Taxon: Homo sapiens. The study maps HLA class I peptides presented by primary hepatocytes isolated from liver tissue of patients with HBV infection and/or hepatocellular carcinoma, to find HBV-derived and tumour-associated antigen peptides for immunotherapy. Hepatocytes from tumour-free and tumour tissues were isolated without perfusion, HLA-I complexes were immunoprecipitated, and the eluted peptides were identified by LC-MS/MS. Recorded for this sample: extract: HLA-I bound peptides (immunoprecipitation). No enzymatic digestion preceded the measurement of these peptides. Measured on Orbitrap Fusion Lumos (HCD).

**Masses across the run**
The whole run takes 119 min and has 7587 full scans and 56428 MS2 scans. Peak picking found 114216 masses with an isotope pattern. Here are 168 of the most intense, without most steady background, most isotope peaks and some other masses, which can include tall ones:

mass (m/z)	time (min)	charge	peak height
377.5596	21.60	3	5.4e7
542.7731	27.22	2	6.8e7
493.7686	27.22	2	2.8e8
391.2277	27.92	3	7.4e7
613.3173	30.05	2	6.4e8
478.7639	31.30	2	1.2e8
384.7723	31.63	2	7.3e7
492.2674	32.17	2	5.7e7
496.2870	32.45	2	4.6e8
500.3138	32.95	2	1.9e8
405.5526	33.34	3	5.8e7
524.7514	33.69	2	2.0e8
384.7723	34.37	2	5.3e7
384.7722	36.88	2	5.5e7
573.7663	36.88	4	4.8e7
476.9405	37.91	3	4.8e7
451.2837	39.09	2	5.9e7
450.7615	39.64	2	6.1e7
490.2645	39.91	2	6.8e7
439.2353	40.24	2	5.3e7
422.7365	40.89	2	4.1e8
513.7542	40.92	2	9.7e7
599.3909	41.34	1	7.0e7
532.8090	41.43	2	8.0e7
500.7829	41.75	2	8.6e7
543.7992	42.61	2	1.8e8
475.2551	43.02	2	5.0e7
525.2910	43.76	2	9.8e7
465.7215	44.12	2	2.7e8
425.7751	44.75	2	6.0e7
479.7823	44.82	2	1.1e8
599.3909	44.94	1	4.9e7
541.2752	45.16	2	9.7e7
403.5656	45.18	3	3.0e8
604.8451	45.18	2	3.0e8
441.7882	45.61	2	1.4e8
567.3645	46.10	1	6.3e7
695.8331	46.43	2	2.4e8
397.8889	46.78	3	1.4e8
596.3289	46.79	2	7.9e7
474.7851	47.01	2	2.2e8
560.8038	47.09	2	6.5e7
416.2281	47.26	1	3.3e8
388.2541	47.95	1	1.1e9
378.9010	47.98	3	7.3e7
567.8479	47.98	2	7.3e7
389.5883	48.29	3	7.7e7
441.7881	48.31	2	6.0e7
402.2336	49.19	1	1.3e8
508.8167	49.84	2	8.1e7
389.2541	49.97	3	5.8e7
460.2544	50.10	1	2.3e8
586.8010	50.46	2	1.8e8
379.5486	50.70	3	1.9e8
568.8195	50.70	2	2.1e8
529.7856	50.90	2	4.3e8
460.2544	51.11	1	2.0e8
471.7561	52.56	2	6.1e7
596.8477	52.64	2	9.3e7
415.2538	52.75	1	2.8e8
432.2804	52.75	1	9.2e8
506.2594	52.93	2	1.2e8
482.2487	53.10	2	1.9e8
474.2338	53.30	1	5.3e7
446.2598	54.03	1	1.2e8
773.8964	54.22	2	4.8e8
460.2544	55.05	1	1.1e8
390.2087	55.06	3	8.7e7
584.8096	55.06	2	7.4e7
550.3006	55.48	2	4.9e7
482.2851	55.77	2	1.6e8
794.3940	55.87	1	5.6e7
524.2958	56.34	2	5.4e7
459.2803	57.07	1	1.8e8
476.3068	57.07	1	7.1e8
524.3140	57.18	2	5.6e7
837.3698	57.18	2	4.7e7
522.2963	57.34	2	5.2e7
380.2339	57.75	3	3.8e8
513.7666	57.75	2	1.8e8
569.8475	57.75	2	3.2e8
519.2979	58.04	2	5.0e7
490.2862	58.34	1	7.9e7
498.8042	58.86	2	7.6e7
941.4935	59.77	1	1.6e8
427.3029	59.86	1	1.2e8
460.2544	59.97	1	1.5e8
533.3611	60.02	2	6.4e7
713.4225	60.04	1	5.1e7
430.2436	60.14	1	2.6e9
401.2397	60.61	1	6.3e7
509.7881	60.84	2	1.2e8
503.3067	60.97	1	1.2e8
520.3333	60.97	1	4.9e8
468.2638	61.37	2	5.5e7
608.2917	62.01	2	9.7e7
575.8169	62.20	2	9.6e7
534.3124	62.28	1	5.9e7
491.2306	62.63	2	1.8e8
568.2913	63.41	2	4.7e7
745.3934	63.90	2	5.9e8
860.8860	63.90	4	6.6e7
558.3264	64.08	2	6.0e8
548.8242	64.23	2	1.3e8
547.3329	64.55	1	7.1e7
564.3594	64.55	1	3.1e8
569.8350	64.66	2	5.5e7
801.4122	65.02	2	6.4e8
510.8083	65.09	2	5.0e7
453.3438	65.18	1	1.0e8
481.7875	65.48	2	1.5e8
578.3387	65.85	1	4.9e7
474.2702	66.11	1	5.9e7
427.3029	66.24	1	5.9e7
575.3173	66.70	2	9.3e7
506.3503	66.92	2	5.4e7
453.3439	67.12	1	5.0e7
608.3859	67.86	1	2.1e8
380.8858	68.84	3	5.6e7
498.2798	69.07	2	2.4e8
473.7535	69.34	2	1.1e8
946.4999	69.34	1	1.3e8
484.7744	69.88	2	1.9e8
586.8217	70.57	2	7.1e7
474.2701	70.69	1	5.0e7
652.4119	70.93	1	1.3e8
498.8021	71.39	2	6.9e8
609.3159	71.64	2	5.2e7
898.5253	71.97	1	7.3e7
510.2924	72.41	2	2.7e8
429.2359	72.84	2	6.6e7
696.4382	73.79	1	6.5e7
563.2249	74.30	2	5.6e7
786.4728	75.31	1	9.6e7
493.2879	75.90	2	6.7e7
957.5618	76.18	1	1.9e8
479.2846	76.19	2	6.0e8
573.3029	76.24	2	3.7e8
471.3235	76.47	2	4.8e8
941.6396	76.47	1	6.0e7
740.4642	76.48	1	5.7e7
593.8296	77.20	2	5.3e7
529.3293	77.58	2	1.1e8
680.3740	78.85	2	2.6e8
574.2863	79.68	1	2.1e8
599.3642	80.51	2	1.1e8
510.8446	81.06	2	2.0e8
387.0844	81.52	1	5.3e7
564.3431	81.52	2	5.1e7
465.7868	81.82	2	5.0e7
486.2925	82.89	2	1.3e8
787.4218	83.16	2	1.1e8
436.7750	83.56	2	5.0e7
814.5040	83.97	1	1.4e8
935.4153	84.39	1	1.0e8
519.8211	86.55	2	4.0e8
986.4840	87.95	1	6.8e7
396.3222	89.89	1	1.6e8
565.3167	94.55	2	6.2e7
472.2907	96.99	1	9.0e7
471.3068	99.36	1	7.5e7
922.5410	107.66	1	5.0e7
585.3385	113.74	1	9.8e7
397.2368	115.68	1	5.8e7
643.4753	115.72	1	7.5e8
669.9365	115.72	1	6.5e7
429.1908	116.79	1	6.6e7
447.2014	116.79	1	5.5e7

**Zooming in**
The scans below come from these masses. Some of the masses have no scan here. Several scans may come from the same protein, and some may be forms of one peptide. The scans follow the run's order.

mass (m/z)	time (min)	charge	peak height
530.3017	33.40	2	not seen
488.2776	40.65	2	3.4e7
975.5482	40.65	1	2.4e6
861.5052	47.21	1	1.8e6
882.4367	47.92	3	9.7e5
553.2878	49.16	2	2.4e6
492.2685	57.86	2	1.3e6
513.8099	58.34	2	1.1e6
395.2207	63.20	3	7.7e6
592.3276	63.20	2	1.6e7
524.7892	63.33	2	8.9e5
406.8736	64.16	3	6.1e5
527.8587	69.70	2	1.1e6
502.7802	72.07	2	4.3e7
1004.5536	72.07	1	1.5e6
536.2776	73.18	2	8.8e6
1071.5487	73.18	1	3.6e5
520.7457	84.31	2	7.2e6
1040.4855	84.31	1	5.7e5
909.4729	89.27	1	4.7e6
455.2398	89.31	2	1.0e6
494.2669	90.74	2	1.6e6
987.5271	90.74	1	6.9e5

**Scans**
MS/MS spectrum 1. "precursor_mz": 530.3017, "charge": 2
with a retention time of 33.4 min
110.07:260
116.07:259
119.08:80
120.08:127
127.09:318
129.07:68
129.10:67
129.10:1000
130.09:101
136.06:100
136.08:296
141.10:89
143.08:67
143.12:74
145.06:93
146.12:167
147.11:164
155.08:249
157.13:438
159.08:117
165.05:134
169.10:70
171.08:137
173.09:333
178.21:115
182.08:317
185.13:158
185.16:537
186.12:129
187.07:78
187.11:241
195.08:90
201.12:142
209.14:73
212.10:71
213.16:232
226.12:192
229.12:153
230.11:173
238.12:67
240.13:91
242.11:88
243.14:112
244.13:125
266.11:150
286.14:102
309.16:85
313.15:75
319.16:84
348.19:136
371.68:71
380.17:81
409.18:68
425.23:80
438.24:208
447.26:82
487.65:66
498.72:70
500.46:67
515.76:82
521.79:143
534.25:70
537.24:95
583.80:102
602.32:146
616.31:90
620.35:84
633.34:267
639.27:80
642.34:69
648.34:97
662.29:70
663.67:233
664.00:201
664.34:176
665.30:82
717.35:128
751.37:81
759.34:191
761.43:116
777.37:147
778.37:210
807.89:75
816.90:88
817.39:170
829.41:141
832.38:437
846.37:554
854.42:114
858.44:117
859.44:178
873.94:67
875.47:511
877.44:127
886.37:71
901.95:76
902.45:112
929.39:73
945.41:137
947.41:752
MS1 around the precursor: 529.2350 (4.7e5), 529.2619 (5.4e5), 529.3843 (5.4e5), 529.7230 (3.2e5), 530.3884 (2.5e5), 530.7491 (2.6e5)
Leading candidate: AINKWVSNK (99%)
Peak identities:
129.10: y1-H2O
130.09: y1-NH3
147.11: y1
157.13: a2
185.13: b2
243.14: y2-H2O
244.13: y2-NH3
348.19: y3
438.24: y7^2+
447.26: y4
521.79: p-NH3^2+
616.31: y5-NH3
633.34: y5
761.43: y6
858.44: y7-NH3
875.47: y7

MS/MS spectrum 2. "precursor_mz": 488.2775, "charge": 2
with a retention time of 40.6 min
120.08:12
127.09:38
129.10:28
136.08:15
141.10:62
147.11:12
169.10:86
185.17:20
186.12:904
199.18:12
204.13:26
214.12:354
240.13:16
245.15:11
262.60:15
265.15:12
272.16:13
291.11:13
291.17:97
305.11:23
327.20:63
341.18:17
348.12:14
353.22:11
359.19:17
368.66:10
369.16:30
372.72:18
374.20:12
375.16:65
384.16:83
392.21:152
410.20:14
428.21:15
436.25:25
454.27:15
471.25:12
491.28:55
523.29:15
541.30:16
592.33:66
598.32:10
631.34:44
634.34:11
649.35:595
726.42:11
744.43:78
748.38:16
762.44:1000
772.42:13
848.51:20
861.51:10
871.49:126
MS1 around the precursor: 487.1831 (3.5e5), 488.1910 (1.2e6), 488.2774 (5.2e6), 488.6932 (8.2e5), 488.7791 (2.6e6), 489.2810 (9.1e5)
Leading candidate: NVIGTVTSGK (99%)
Peak identities:
129.10: y1-H2O
147.11: y1
186.12: a2
204.13: y2
214.12: b2
272.16: int. IGT
291.17: y3
327.20: b3
359.19: int. GTVT
372.72: y8-H2O^2+
374.20: y4-H2O
392.21: y4
491.28: y5
592.33: y6
631.34: y7-H2O
649.35: y7
744.43: y8-H2O
762.44: y8
772.42: b8
861.51: y9

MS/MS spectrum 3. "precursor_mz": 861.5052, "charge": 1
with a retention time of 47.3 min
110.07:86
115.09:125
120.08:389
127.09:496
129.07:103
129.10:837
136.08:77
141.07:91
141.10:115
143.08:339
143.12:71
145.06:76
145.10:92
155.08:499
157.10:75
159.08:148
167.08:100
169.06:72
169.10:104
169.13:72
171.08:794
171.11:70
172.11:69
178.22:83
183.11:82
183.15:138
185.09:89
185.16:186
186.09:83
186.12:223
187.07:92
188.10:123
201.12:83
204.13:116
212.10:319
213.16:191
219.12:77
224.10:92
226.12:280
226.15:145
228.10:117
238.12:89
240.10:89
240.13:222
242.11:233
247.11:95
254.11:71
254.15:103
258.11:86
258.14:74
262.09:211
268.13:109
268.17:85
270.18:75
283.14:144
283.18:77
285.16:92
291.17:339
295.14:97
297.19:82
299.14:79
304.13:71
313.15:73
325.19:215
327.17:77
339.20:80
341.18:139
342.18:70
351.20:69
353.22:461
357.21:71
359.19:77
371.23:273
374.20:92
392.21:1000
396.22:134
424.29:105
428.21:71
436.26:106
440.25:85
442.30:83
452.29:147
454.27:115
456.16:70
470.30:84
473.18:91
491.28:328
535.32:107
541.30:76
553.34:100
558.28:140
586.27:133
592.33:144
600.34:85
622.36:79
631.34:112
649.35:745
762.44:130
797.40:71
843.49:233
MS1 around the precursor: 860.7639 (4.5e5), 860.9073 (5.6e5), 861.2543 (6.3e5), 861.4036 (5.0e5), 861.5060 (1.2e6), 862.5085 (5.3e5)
Relative to scan 2, this peptide measures about 114.04 Da lighter. Recurring here: scan 2's y2, y3, y4, y5, y6, y7 and y8. Shifted by that mass: that scan's b3 to 213.16 (b2 here).
Leading candidate: VIGTVTSGK (99%)
Peak identities:
129.10: y1-H2O
185.16: a2
186.12: y2-H2O
204.13: y2
213.16: b2
240.13: int. GTV-H2O
258.14: int. GTV
270.18: b3
291.17: y3
353.22: b4-H2O
359.19: int. GTVT
371.23: b4
374.20: y4-H2O
392.21: y4
442.30: a5
452.29: b5-H2O
470.30: b5
491.28: y5
553.34: b6-H2O
592.33: y6
631.34: y7-H2O
649.35: y7
762.44: y8
843.49: p-H2O

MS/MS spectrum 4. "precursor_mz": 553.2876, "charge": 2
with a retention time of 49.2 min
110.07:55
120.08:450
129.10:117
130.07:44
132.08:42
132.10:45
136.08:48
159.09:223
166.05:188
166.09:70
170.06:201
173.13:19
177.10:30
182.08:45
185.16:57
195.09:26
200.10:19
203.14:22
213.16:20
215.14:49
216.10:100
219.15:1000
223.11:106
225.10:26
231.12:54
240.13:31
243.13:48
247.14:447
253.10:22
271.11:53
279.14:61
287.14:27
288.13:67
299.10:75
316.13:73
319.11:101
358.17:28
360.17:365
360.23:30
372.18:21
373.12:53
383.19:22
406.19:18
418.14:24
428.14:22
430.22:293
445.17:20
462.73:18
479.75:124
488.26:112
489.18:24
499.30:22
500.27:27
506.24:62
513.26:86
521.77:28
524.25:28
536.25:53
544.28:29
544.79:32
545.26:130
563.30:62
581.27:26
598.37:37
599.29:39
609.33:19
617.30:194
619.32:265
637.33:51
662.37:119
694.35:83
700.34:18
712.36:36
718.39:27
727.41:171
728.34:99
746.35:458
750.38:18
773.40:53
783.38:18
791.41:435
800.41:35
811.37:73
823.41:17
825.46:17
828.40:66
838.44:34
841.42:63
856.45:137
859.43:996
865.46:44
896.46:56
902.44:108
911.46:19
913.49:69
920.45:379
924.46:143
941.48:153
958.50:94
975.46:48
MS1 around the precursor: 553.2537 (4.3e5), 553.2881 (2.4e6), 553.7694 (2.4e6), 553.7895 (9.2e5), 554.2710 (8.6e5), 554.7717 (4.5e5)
Leading candidate: FVIEEKHGF (99%)
Peak identities:
110.07: imm. H
120.08: imm. F
166.09: y1
185.16: int. VI-CO
195.09: int. HG
213.16: int. VI
215.14: int. IE-CO
219.15: a2
223.11: y2
243.13: int. IE
247.14: b2
360.17: y3
360.23: b3
372.18: int. IEE
430.22: y7^2+
479.75: y8^2+
488.26: y4
500.27: int. IEEK
524.25: int. EEKH
544.28: p-H2O^2+
599.29: y5-H2O
617.30: y5
728.34: y6-H2O
746.35: y6
841.42: y7-H2O
859.43: y7
865.46: b7-H2O
958.50: y8
Probable second peptide in the scan: WEEVRGALM(+15.99), charge 2, m/z 553.77; its peaks: y1 166.05, y2 279.14, b2 316.13, b3 445.17, y5 563.30, y6 662.37, b5 700.34, y7 791.41, b7 828.40, y8 920.45, b8 941.48

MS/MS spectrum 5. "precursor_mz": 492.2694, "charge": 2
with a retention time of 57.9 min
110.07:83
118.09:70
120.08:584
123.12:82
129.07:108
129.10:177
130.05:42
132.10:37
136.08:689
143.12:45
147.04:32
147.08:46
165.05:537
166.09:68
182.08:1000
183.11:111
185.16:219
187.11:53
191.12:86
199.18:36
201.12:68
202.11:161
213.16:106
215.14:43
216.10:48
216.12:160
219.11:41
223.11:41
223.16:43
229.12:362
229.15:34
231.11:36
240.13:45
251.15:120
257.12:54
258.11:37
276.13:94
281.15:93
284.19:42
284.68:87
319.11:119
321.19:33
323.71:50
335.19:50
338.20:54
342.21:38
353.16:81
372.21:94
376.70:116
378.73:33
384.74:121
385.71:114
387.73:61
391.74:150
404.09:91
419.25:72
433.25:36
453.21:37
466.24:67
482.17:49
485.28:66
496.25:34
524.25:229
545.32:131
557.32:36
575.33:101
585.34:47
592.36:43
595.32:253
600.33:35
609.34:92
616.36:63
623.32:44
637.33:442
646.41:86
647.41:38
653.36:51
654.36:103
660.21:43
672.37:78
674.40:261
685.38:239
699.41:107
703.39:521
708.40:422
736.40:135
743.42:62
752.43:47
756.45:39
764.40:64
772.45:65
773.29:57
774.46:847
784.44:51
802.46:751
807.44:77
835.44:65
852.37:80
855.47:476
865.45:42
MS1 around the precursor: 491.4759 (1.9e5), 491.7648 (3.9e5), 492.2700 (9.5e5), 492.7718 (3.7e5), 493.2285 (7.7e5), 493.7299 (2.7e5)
Leading candidate: GAFLRASVY (99%)
Peak identities:
120.08: imm. F
129.07: b2
136.08: imm. Y
182.08: y1
276.13: b3
281.15: y2
545.32: b5
595.32: y5
616.36: b6
685.38: b7-H2O
703.39: b7
708.40: y6
774.46: a8
784.44: b8-H2O
802.46: b8
855.47: y7
Probable second peptide in the scan: HLSDAIVEV, charge 2, m/z 491.76; its peaks: y1 118.09, b2 251.15, b4 453.21, b5 524.25, b6 637.33, b7 736.40, b8 865.45

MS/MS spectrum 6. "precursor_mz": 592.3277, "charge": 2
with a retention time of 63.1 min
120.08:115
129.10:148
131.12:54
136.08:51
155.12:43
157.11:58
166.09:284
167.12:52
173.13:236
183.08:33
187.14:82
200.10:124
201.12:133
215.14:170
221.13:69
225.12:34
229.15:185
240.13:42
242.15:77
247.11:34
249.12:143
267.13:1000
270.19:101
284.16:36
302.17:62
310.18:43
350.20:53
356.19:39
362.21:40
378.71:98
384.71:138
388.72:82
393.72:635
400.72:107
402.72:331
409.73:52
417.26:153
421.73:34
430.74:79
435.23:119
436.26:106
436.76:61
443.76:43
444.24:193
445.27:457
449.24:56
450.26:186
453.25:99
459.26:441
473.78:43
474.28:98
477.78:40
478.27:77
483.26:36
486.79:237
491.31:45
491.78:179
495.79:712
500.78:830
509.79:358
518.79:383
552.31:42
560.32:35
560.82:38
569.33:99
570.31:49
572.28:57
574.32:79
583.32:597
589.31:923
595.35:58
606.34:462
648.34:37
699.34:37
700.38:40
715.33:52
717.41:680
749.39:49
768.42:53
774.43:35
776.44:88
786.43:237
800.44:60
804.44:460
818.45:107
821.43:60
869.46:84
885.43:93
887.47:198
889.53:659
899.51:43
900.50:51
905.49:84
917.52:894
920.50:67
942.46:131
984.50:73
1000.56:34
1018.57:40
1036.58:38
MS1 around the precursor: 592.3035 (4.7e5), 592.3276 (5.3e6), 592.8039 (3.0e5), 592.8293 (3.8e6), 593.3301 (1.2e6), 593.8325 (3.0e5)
Leading candidate: RLFGDKSLTF (99%)
Peak identities:
120.08: imm. F
166.09: y1
173.13: int. SL-CO
187.14: int. LT-CO
201.12: int. SL
215.14: int. LT
249.12: y2-H2O
267.13: y2
270.19: b2
284.16: int. SLT-H2O
302.17: int. SLT
350.20: b6-H2O^2+
362.21: y3-H2O
393.72: b7-H2O^2+
402.72: b7^2+
417.26: b3
449.24: y4-H2O
450.26: b8-H2O^2+
459.26: b8^2+
474.28: b4
500.78: b9-H2O^2+
509.79: b9^2+
572.28: b5-NH3
583.32: p-H2O^2+
589.31: b5
595.35: y5
700.38: b6-NH3
717.41: b6
749.39: y7-H2O
776.44: a7
786.43: b7-H2O
804.44: b7
889.53: a8
899.51: b8-H2O
900.50: b8-NH3
917.52: b8
1000.56: b9-H2O
1018.57: b9

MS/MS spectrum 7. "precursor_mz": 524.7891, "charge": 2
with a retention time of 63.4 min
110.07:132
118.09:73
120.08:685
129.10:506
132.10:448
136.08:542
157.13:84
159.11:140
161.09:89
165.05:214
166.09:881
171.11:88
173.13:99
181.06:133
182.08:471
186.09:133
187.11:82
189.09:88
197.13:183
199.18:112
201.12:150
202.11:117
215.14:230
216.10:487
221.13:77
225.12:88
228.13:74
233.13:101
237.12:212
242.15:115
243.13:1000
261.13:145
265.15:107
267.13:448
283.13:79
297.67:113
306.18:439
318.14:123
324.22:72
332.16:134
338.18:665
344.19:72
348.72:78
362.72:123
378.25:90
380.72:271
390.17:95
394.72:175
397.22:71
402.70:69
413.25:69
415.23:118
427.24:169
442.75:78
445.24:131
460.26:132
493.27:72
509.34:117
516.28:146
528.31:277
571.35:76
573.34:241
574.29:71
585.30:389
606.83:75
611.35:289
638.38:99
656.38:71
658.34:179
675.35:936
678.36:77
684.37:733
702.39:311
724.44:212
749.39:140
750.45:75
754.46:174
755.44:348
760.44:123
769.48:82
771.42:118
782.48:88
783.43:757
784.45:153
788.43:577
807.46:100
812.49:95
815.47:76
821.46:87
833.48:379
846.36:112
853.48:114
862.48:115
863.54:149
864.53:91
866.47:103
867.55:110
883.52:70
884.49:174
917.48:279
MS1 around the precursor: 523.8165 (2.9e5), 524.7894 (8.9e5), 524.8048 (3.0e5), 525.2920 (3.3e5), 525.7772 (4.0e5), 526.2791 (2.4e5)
Leading candidate: SQKALM(+15.99)LEL (99%)
Peak identities:
132.10: y1
216.10: b2
243.13: y2-H2O
332.16: int. ALM(+15.99)
338.18: b6^2+
344.19: b3
390.17: int. M(+15.99)LE
394.72: b7^2+
397.22: b4-H2O
415.23: b4
445.24: int. ALM(+15.99)L
460.26: int. KALM(+15.99)
516.28: p-NH3^2+
528.31: b5
611.35: b6-CH4SO
675.35: b6
724.44: b7-CH4SO
760.44: a7
769.48: y7-CH4SO
788.43: b7
815.47: y7-H2O
833.48: y7
853.48: b8-CH4SO
917.48: b8

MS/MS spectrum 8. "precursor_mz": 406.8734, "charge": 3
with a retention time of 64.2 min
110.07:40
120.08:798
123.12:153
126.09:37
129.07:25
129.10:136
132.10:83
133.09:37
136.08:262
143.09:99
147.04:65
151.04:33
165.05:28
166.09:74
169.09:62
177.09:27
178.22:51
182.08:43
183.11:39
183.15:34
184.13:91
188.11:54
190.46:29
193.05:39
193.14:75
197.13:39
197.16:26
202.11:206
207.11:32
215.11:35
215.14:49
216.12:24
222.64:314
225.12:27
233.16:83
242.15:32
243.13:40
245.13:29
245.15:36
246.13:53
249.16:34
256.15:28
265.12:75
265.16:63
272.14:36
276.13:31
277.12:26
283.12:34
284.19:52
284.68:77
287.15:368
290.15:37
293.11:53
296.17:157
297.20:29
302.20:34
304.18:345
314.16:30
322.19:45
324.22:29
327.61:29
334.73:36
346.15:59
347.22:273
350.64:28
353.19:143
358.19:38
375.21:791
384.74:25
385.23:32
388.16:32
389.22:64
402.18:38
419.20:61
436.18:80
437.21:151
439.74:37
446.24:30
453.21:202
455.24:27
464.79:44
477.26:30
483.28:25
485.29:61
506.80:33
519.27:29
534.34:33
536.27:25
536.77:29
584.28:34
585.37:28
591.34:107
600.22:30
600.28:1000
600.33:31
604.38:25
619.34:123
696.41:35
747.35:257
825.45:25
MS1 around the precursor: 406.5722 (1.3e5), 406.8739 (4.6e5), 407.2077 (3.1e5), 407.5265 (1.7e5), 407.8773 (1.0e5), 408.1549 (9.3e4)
Leading candidate: FRAPFFRDY (99%)
Peak identities:
120.08: imm. F
136.08: imm. Y
182.08: y1
188.11: b3^2+
245.13: int. PF
272.14: int. RD
287.15: b2-NH3
304.18: b2
347.22: a3
358.19: b3-NH3
375.21: b3
419.20: int. FRD
436.18: y3-NH3
453.21: y3
455.24: b4-NH3
519.27: b8^2+
536.27: y8^2+
536.77: y8^2+ M+1
591.34: a5
600.28: y4
619.34: b5
747.35: y5

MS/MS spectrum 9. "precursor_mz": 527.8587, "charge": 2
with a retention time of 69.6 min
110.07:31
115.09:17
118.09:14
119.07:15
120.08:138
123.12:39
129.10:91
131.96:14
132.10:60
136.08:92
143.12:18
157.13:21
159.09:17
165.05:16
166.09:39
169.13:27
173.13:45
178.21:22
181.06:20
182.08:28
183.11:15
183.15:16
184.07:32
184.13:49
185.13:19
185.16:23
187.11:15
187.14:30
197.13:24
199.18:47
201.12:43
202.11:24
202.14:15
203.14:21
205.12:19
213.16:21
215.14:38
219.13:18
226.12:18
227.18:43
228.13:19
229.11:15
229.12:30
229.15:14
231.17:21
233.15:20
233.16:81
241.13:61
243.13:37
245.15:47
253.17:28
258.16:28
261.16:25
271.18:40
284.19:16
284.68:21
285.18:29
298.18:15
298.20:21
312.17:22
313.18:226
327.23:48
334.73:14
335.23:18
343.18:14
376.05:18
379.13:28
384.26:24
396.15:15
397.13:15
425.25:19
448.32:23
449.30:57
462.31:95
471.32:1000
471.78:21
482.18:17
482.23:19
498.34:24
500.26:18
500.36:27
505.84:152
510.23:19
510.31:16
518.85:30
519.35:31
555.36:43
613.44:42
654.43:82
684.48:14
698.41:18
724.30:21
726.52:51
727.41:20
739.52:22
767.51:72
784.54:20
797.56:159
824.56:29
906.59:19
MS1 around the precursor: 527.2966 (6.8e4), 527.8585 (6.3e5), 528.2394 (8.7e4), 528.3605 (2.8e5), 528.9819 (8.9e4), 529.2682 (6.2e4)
Leading candidate: TRALLVLRL (99%)
Peak identities:
132.10: y1
241.13: b2-NH3
258.16: b2
271.18: y2-NH3
312.17: b3-NH3
384.26: b7^2+
425.25: b4-NH3
462.31: b8^2+
500.36: y4
518.85: p-H2O^2+
519.35: p-NH3^2+
555.36: b5
613.44: y5
654.43: b6
726.52: y6
739.52: a7
767.51: b7
797.56: y7
906.59: b8-NH3

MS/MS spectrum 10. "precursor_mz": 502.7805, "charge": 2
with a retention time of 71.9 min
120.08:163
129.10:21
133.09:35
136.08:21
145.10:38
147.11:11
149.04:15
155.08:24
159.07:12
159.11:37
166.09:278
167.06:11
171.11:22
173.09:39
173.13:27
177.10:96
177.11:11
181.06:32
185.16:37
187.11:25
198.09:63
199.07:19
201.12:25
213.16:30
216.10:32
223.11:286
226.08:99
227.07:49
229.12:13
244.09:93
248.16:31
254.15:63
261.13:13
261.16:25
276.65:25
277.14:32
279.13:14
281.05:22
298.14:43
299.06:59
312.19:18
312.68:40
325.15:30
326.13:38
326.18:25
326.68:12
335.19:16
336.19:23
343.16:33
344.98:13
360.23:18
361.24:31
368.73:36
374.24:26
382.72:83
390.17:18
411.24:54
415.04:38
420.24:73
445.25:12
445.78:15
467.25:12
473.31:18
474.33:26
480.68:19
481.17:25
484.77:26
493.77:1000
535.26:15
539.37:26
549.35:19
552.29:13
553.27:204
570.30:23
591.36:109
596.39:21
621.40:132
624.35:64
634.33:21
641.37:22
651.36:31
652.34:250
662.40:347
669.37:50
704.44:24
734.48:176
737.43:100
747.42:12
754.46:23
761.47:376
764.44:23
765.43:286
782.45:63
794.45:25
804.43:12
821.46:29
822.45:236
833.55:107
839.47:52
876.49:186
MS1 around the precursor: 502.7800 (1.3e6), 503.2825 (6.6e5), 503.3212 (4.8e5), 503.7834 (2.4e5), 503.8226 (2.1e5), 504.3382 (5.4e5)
Leading candidate: QDVARVLGF (99%)
Peak identities:
120.08: imm. F
166.09: y1
171.11: int. VA
185.16: int. VL-CO
213.16: int. VL
216.10: a2
223.11: y2
226.08: b2-H2O
227.07: b2-NH3
244.09: b2
276.65: b5-H2O^2+
277.14: b5-NH3^2+
325.15: b3-H2O
326.13: b3-NH3
326.18: b6-H2O^2+
335.19: b6^2+
336.19: y3
343.16: b3
382.72: b7-H2O^2+
411.24: b8-H2O^2+
420.24: b8^2+
493.77: p-H2O^2+
552.29: b5-H2O
553.27: b5-NH3
570.30: b5
591.36: y5
641.37: a6
651.36: b6-H2O
652.34: b6-NH3
662.40: y6
669.37: b6
754.46: a7
761.47: y7
764.44: b7-H2O
765.43: b7-NH3
782.45: b7
821.46: b8-H2O
822.45: b8-NH3
839.47: b8
876.49: y8

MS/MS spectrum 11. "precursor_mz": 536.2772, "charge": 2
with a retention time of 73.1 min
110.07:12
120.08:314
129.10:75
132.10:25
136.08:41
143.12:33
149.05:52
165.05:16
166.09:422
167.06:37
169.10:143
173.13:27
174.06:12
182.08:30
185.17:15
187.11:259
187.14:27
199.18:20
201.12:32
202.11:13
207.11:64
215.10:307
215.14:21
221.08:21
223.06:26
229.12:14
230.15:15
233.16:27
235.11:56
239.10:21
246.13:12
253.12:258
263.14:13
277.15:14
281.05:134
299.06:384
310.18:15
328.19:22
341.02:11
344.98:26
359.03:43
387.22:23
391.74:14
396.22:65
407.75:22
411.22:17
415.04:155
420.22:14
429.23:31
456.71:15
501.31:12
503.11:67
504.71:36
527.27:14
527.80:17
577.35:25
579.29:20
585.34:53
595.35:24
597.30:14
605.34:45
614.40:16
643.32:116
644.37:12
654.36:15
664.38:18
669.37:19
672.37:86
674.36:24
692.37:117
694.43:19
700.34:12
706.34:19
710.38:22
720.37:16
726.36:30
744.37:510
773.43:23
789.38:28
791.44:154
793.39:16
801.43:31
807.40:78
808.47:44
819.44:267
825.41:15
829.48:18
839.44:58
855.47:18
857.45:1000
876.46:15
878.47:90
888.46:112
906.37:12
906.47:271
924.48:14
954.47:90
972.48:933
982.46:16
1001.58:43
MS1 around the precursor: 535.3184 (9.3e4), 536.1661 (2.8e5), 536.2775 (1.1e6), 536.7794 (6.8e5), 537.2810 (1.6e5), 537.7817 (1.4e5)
Leading candidate: VDLTRSFSF (99%)
Peak identities:
120.08: imm. F
166.09: y1
187.11: a2
187.14: int. LT-CO
201.12: int. DL-CO
215.10: b2
215.14: int. LT
229.12: int. DL
235.11: y2-H2O
253.12: y2
310.18: b3-H2O
328.19: b3
411.22: b4-H2O
420.22: y7-H2O^2+
429.23: b4
527.27: p-H2O^2+
585.34: b5
643.32: y5
644.37: a6
654.36: b6-H2O
672.37: b6
726.36: y6-H2O
744.37: y6
791.44: a7
801.43: b7-H2O
819.44: b7
839.44: y7-H2O
857.45: y7
878.47: a8
888.46: b8-H2O
906.47: b8
954.47: y8-H2O
972.48: y8

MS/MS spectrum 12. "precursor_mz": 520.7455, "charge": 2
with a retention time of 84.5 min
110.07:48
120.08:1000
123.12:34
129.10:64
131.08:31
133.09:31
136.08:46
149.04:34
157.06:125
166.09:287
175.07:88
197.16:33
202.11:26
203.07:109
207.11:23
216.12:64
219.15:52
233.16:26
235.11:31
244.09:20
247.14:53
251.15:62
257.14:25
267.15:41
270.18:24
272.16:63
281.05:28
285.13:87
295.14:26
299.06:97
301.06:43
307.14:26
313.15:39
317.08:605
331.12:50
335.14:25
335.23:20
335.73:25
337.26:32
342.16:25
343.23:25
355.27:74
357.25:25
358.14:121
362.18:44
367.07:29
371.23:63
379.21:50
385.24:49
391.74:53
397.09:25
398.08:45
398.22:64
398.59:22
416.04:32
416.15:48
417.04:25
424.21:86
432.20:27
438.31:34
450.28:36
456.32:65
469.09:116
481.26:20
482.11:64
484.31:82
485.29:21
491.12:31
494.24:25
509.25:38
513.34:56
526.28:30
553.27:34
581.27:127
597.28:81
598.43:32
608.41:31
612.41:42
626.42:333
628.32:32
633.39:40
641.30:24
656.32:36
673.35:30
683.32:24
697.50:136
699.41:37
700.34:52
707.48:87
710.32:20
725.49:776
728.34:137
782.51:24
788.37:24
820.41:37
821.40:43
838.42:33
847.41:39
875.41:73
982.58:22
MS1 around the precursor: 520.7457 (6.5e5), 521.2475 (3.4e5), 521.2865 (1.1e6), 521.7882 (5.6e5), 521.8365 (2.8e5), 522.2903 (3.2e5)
Leading candidate: SDQIHFFF (99%)
Peak identities:
110.07: imm. H
120.08: imm. F
166.09: y1
175.07: a2
203.07: b2
295.14: y2-H2O
313.15: y2
331.12: b3
379.21: int. QIH
398.22: int. IHF
432.20: int. HFF
494.24: int. DQIH
526.28: int. QIHF
553.27: a5
581.27: b5
597.28: y4
700.34: a6
710.32: b6-H2O
728.34: b6
821.40: y6-NH3
838.42: y6
847.41: a7
875.41: b7

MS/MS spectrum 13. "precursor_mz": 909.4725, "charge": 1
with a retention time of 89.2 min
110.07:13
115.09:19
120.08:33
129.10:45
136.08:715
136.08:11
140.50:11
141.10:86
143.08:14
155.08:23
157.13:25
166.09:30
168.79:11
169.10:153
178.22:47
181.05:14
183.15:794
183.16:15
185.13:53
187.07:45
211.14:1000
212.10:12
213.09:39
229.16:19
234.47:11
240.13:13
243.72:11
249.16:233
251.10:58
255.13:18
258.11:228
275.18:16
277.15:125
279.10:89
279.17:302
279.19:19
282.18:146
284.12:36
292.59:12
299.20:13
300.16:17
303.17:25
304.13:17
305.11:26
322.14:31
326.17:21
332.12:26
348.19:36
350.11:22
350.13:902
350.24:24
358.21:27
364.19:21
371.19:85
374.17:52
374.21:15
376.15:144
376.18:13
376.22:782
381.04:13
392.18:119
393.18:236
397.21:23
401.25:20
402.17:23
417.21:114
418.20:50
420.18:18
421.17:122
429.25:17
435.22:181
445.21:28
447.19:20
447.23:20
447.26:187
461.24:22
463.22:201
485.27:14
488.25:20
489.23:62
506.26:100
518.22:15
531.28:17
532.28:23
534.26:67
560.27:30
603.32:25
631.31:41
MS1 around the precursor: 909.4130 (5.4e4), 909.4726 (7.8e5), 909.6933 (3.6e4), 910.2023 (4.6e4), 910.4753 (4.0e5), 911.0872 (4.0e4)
Leading candidate: ADYIAPLF (99%)
Peak identities:
120.08: imm. F
136.08: imm. Y
166.09: y1
187.07: b2
279.17: y2
282.18: int. IAP
322.14: a3
348.19: int. YIA
350.13: b3
358.21: y3-H2O
376.22: y3
392.18: int. DYI
429.25: y4-H2O
435.22: a4
445.21: b4-H2O
447.26: y4
463.22: b4
506.26: a5
534.26: b5
603.32: a6
631.31: b6

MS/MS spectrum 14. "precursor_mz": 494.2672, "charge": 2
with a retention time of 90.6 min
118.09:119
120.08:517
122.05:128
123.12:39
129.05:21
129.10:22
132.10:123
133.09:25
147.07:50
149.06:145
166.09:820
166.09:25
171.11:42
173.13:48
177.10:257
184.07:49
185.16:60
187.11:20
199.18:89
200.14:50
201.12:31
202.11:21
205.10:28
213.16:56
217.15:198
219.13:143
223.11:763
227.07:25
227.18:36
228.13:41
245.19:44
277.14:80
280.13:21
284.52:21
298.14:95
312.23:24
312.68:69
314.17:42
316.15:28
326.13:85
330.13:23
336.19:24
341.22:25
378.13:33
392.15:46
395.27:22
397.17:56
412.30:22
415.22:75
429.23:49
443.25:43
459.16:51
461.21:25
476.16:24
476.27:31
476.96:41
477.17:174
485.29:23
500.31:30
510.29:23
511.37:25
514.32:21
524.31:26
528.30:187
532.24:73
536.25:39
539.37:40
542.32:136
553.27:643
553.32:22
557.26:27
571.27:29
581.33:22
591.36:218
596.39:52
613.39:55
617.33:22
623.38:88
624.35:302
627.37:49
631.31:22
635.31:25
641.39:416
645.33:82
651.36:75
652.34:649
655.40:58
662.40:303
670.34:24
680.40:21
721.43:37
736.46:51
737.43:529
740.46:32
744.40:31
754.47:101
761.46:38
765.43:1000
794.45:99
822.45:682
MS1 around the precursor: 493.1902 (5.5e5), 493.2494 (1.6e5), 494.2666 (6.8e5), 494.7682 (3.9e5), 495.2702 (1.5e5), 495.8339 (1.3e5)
Against scan 10, this peptide measures about 17.03 Da lighter. Shared peaks include scan 10's y1, y2, y3, y5, y6 and y7. Moved by the same mass: that scan's b2 to 227.07, b3 to 326.13, b5 to 553.27, b6 to 652.34, b7 to 765.43.
Leading candidate: (-17.03)-QDVARVLGF (99%)
Peak identities:
120.08: imm. F
166.09: y1
171.11: int. VA
185.16: int. VL-CO
205.10: y2-H2O
213.16: int. VL
223.11: y2
227.07: b2
277.14: b5^2+
298.14: a3
326.13: b3
336.19: y3
397.17: b4
536.25: b5-NH3
553.27: b5
591.36: y5
624.35: a6
635.31: b6-NH3
652.34: b6
662.40: y6
737.43: a7
761.46: y7
765.43: b7
794.45: a8
822.45: b8

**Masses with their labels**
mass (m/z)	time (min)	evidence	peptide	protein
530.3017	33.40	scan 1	AINKWVSNK	SERPINC1
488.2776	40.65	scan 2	NVIGTVTSGK	SERPINC1
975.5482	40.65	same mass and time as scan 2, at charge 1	NVIGTVTSGK	SERPINC1
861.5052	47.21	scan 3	VIGTVTSGK	SERPINC1
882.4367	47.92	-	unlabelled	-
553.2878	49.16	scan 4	FVIEEKHGF	ZMPSTE24
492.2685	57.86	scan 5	GAFLRASVY	PRODH2
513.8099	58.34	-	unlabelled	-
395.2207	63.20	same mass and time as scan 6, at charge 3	RLFGDKSLTF	SERPINC1
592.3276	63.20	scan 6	RLFGDKSLTF	SERPINC1
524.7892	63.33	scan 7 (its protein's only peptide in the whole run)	SQKALM(+15.99)LEL	UBE2R2 (rests on one peptide)
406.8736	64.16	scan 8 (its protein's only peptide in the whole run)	FRAPFFRDY	MOGAT2 (rests on one peptide)
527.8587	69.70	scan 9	TRALLVLRL	PRODH2
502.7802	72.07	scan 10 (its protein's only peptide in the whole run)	QDVARVLGF	PNMA1 (rests on one peptide)
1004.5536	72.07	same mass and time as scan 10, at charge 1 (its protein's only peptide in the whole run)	QDVARVLGF	PNMA1 (rests on one peptide)
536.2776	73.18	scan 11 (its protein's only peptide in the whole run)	VDLTRSFSF	GMPR2 (rests on one peptide)
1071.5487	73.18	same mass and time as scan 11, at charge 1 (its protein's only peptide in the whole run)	VDLTRSFSF	GMPR2 (rests on one peptide)
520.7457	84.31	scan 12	SDQIHFFF	SERPINC1
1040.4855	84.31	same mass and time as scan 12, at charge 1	SDQIHFFF	SERPINC1
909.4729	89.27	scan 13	ADYIAPLF	ZMPSTE24
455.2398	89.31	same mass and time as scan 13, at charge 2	ADYIAPLF	ZMPSTE24
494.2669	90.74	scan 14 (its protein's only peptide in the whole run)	(-17.03)-QDVARVLGF	PNMA1 (rests on one peptide)
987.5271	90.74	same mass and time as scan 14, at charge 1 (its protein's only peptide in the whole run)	(-17.03)-QDVARVLGF	PNMA1 (rests on one peptide)

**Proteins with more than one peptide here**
- Scans 1, 2, 3, 6 and 12: 5 peptides of Antithrombin-III (SERPINC1, P01008). These scans cover residues 4-13, 148-155, 177-186 and 217-225 of its 464 residues.
- Scans 4 and 13: 2 peptides of CAAX prenyl protease 1 homolog (ZMPSTE24, O75844). These scans cover residues 147-155 and 216-223 of its 475 residues.
- Scans 5 and 9: 2 peptides of Hydroxyproline dehydrogenase (PRODH2, Q9UF12). These scans cover residues 38-46 and 73-81 of its 460 residues.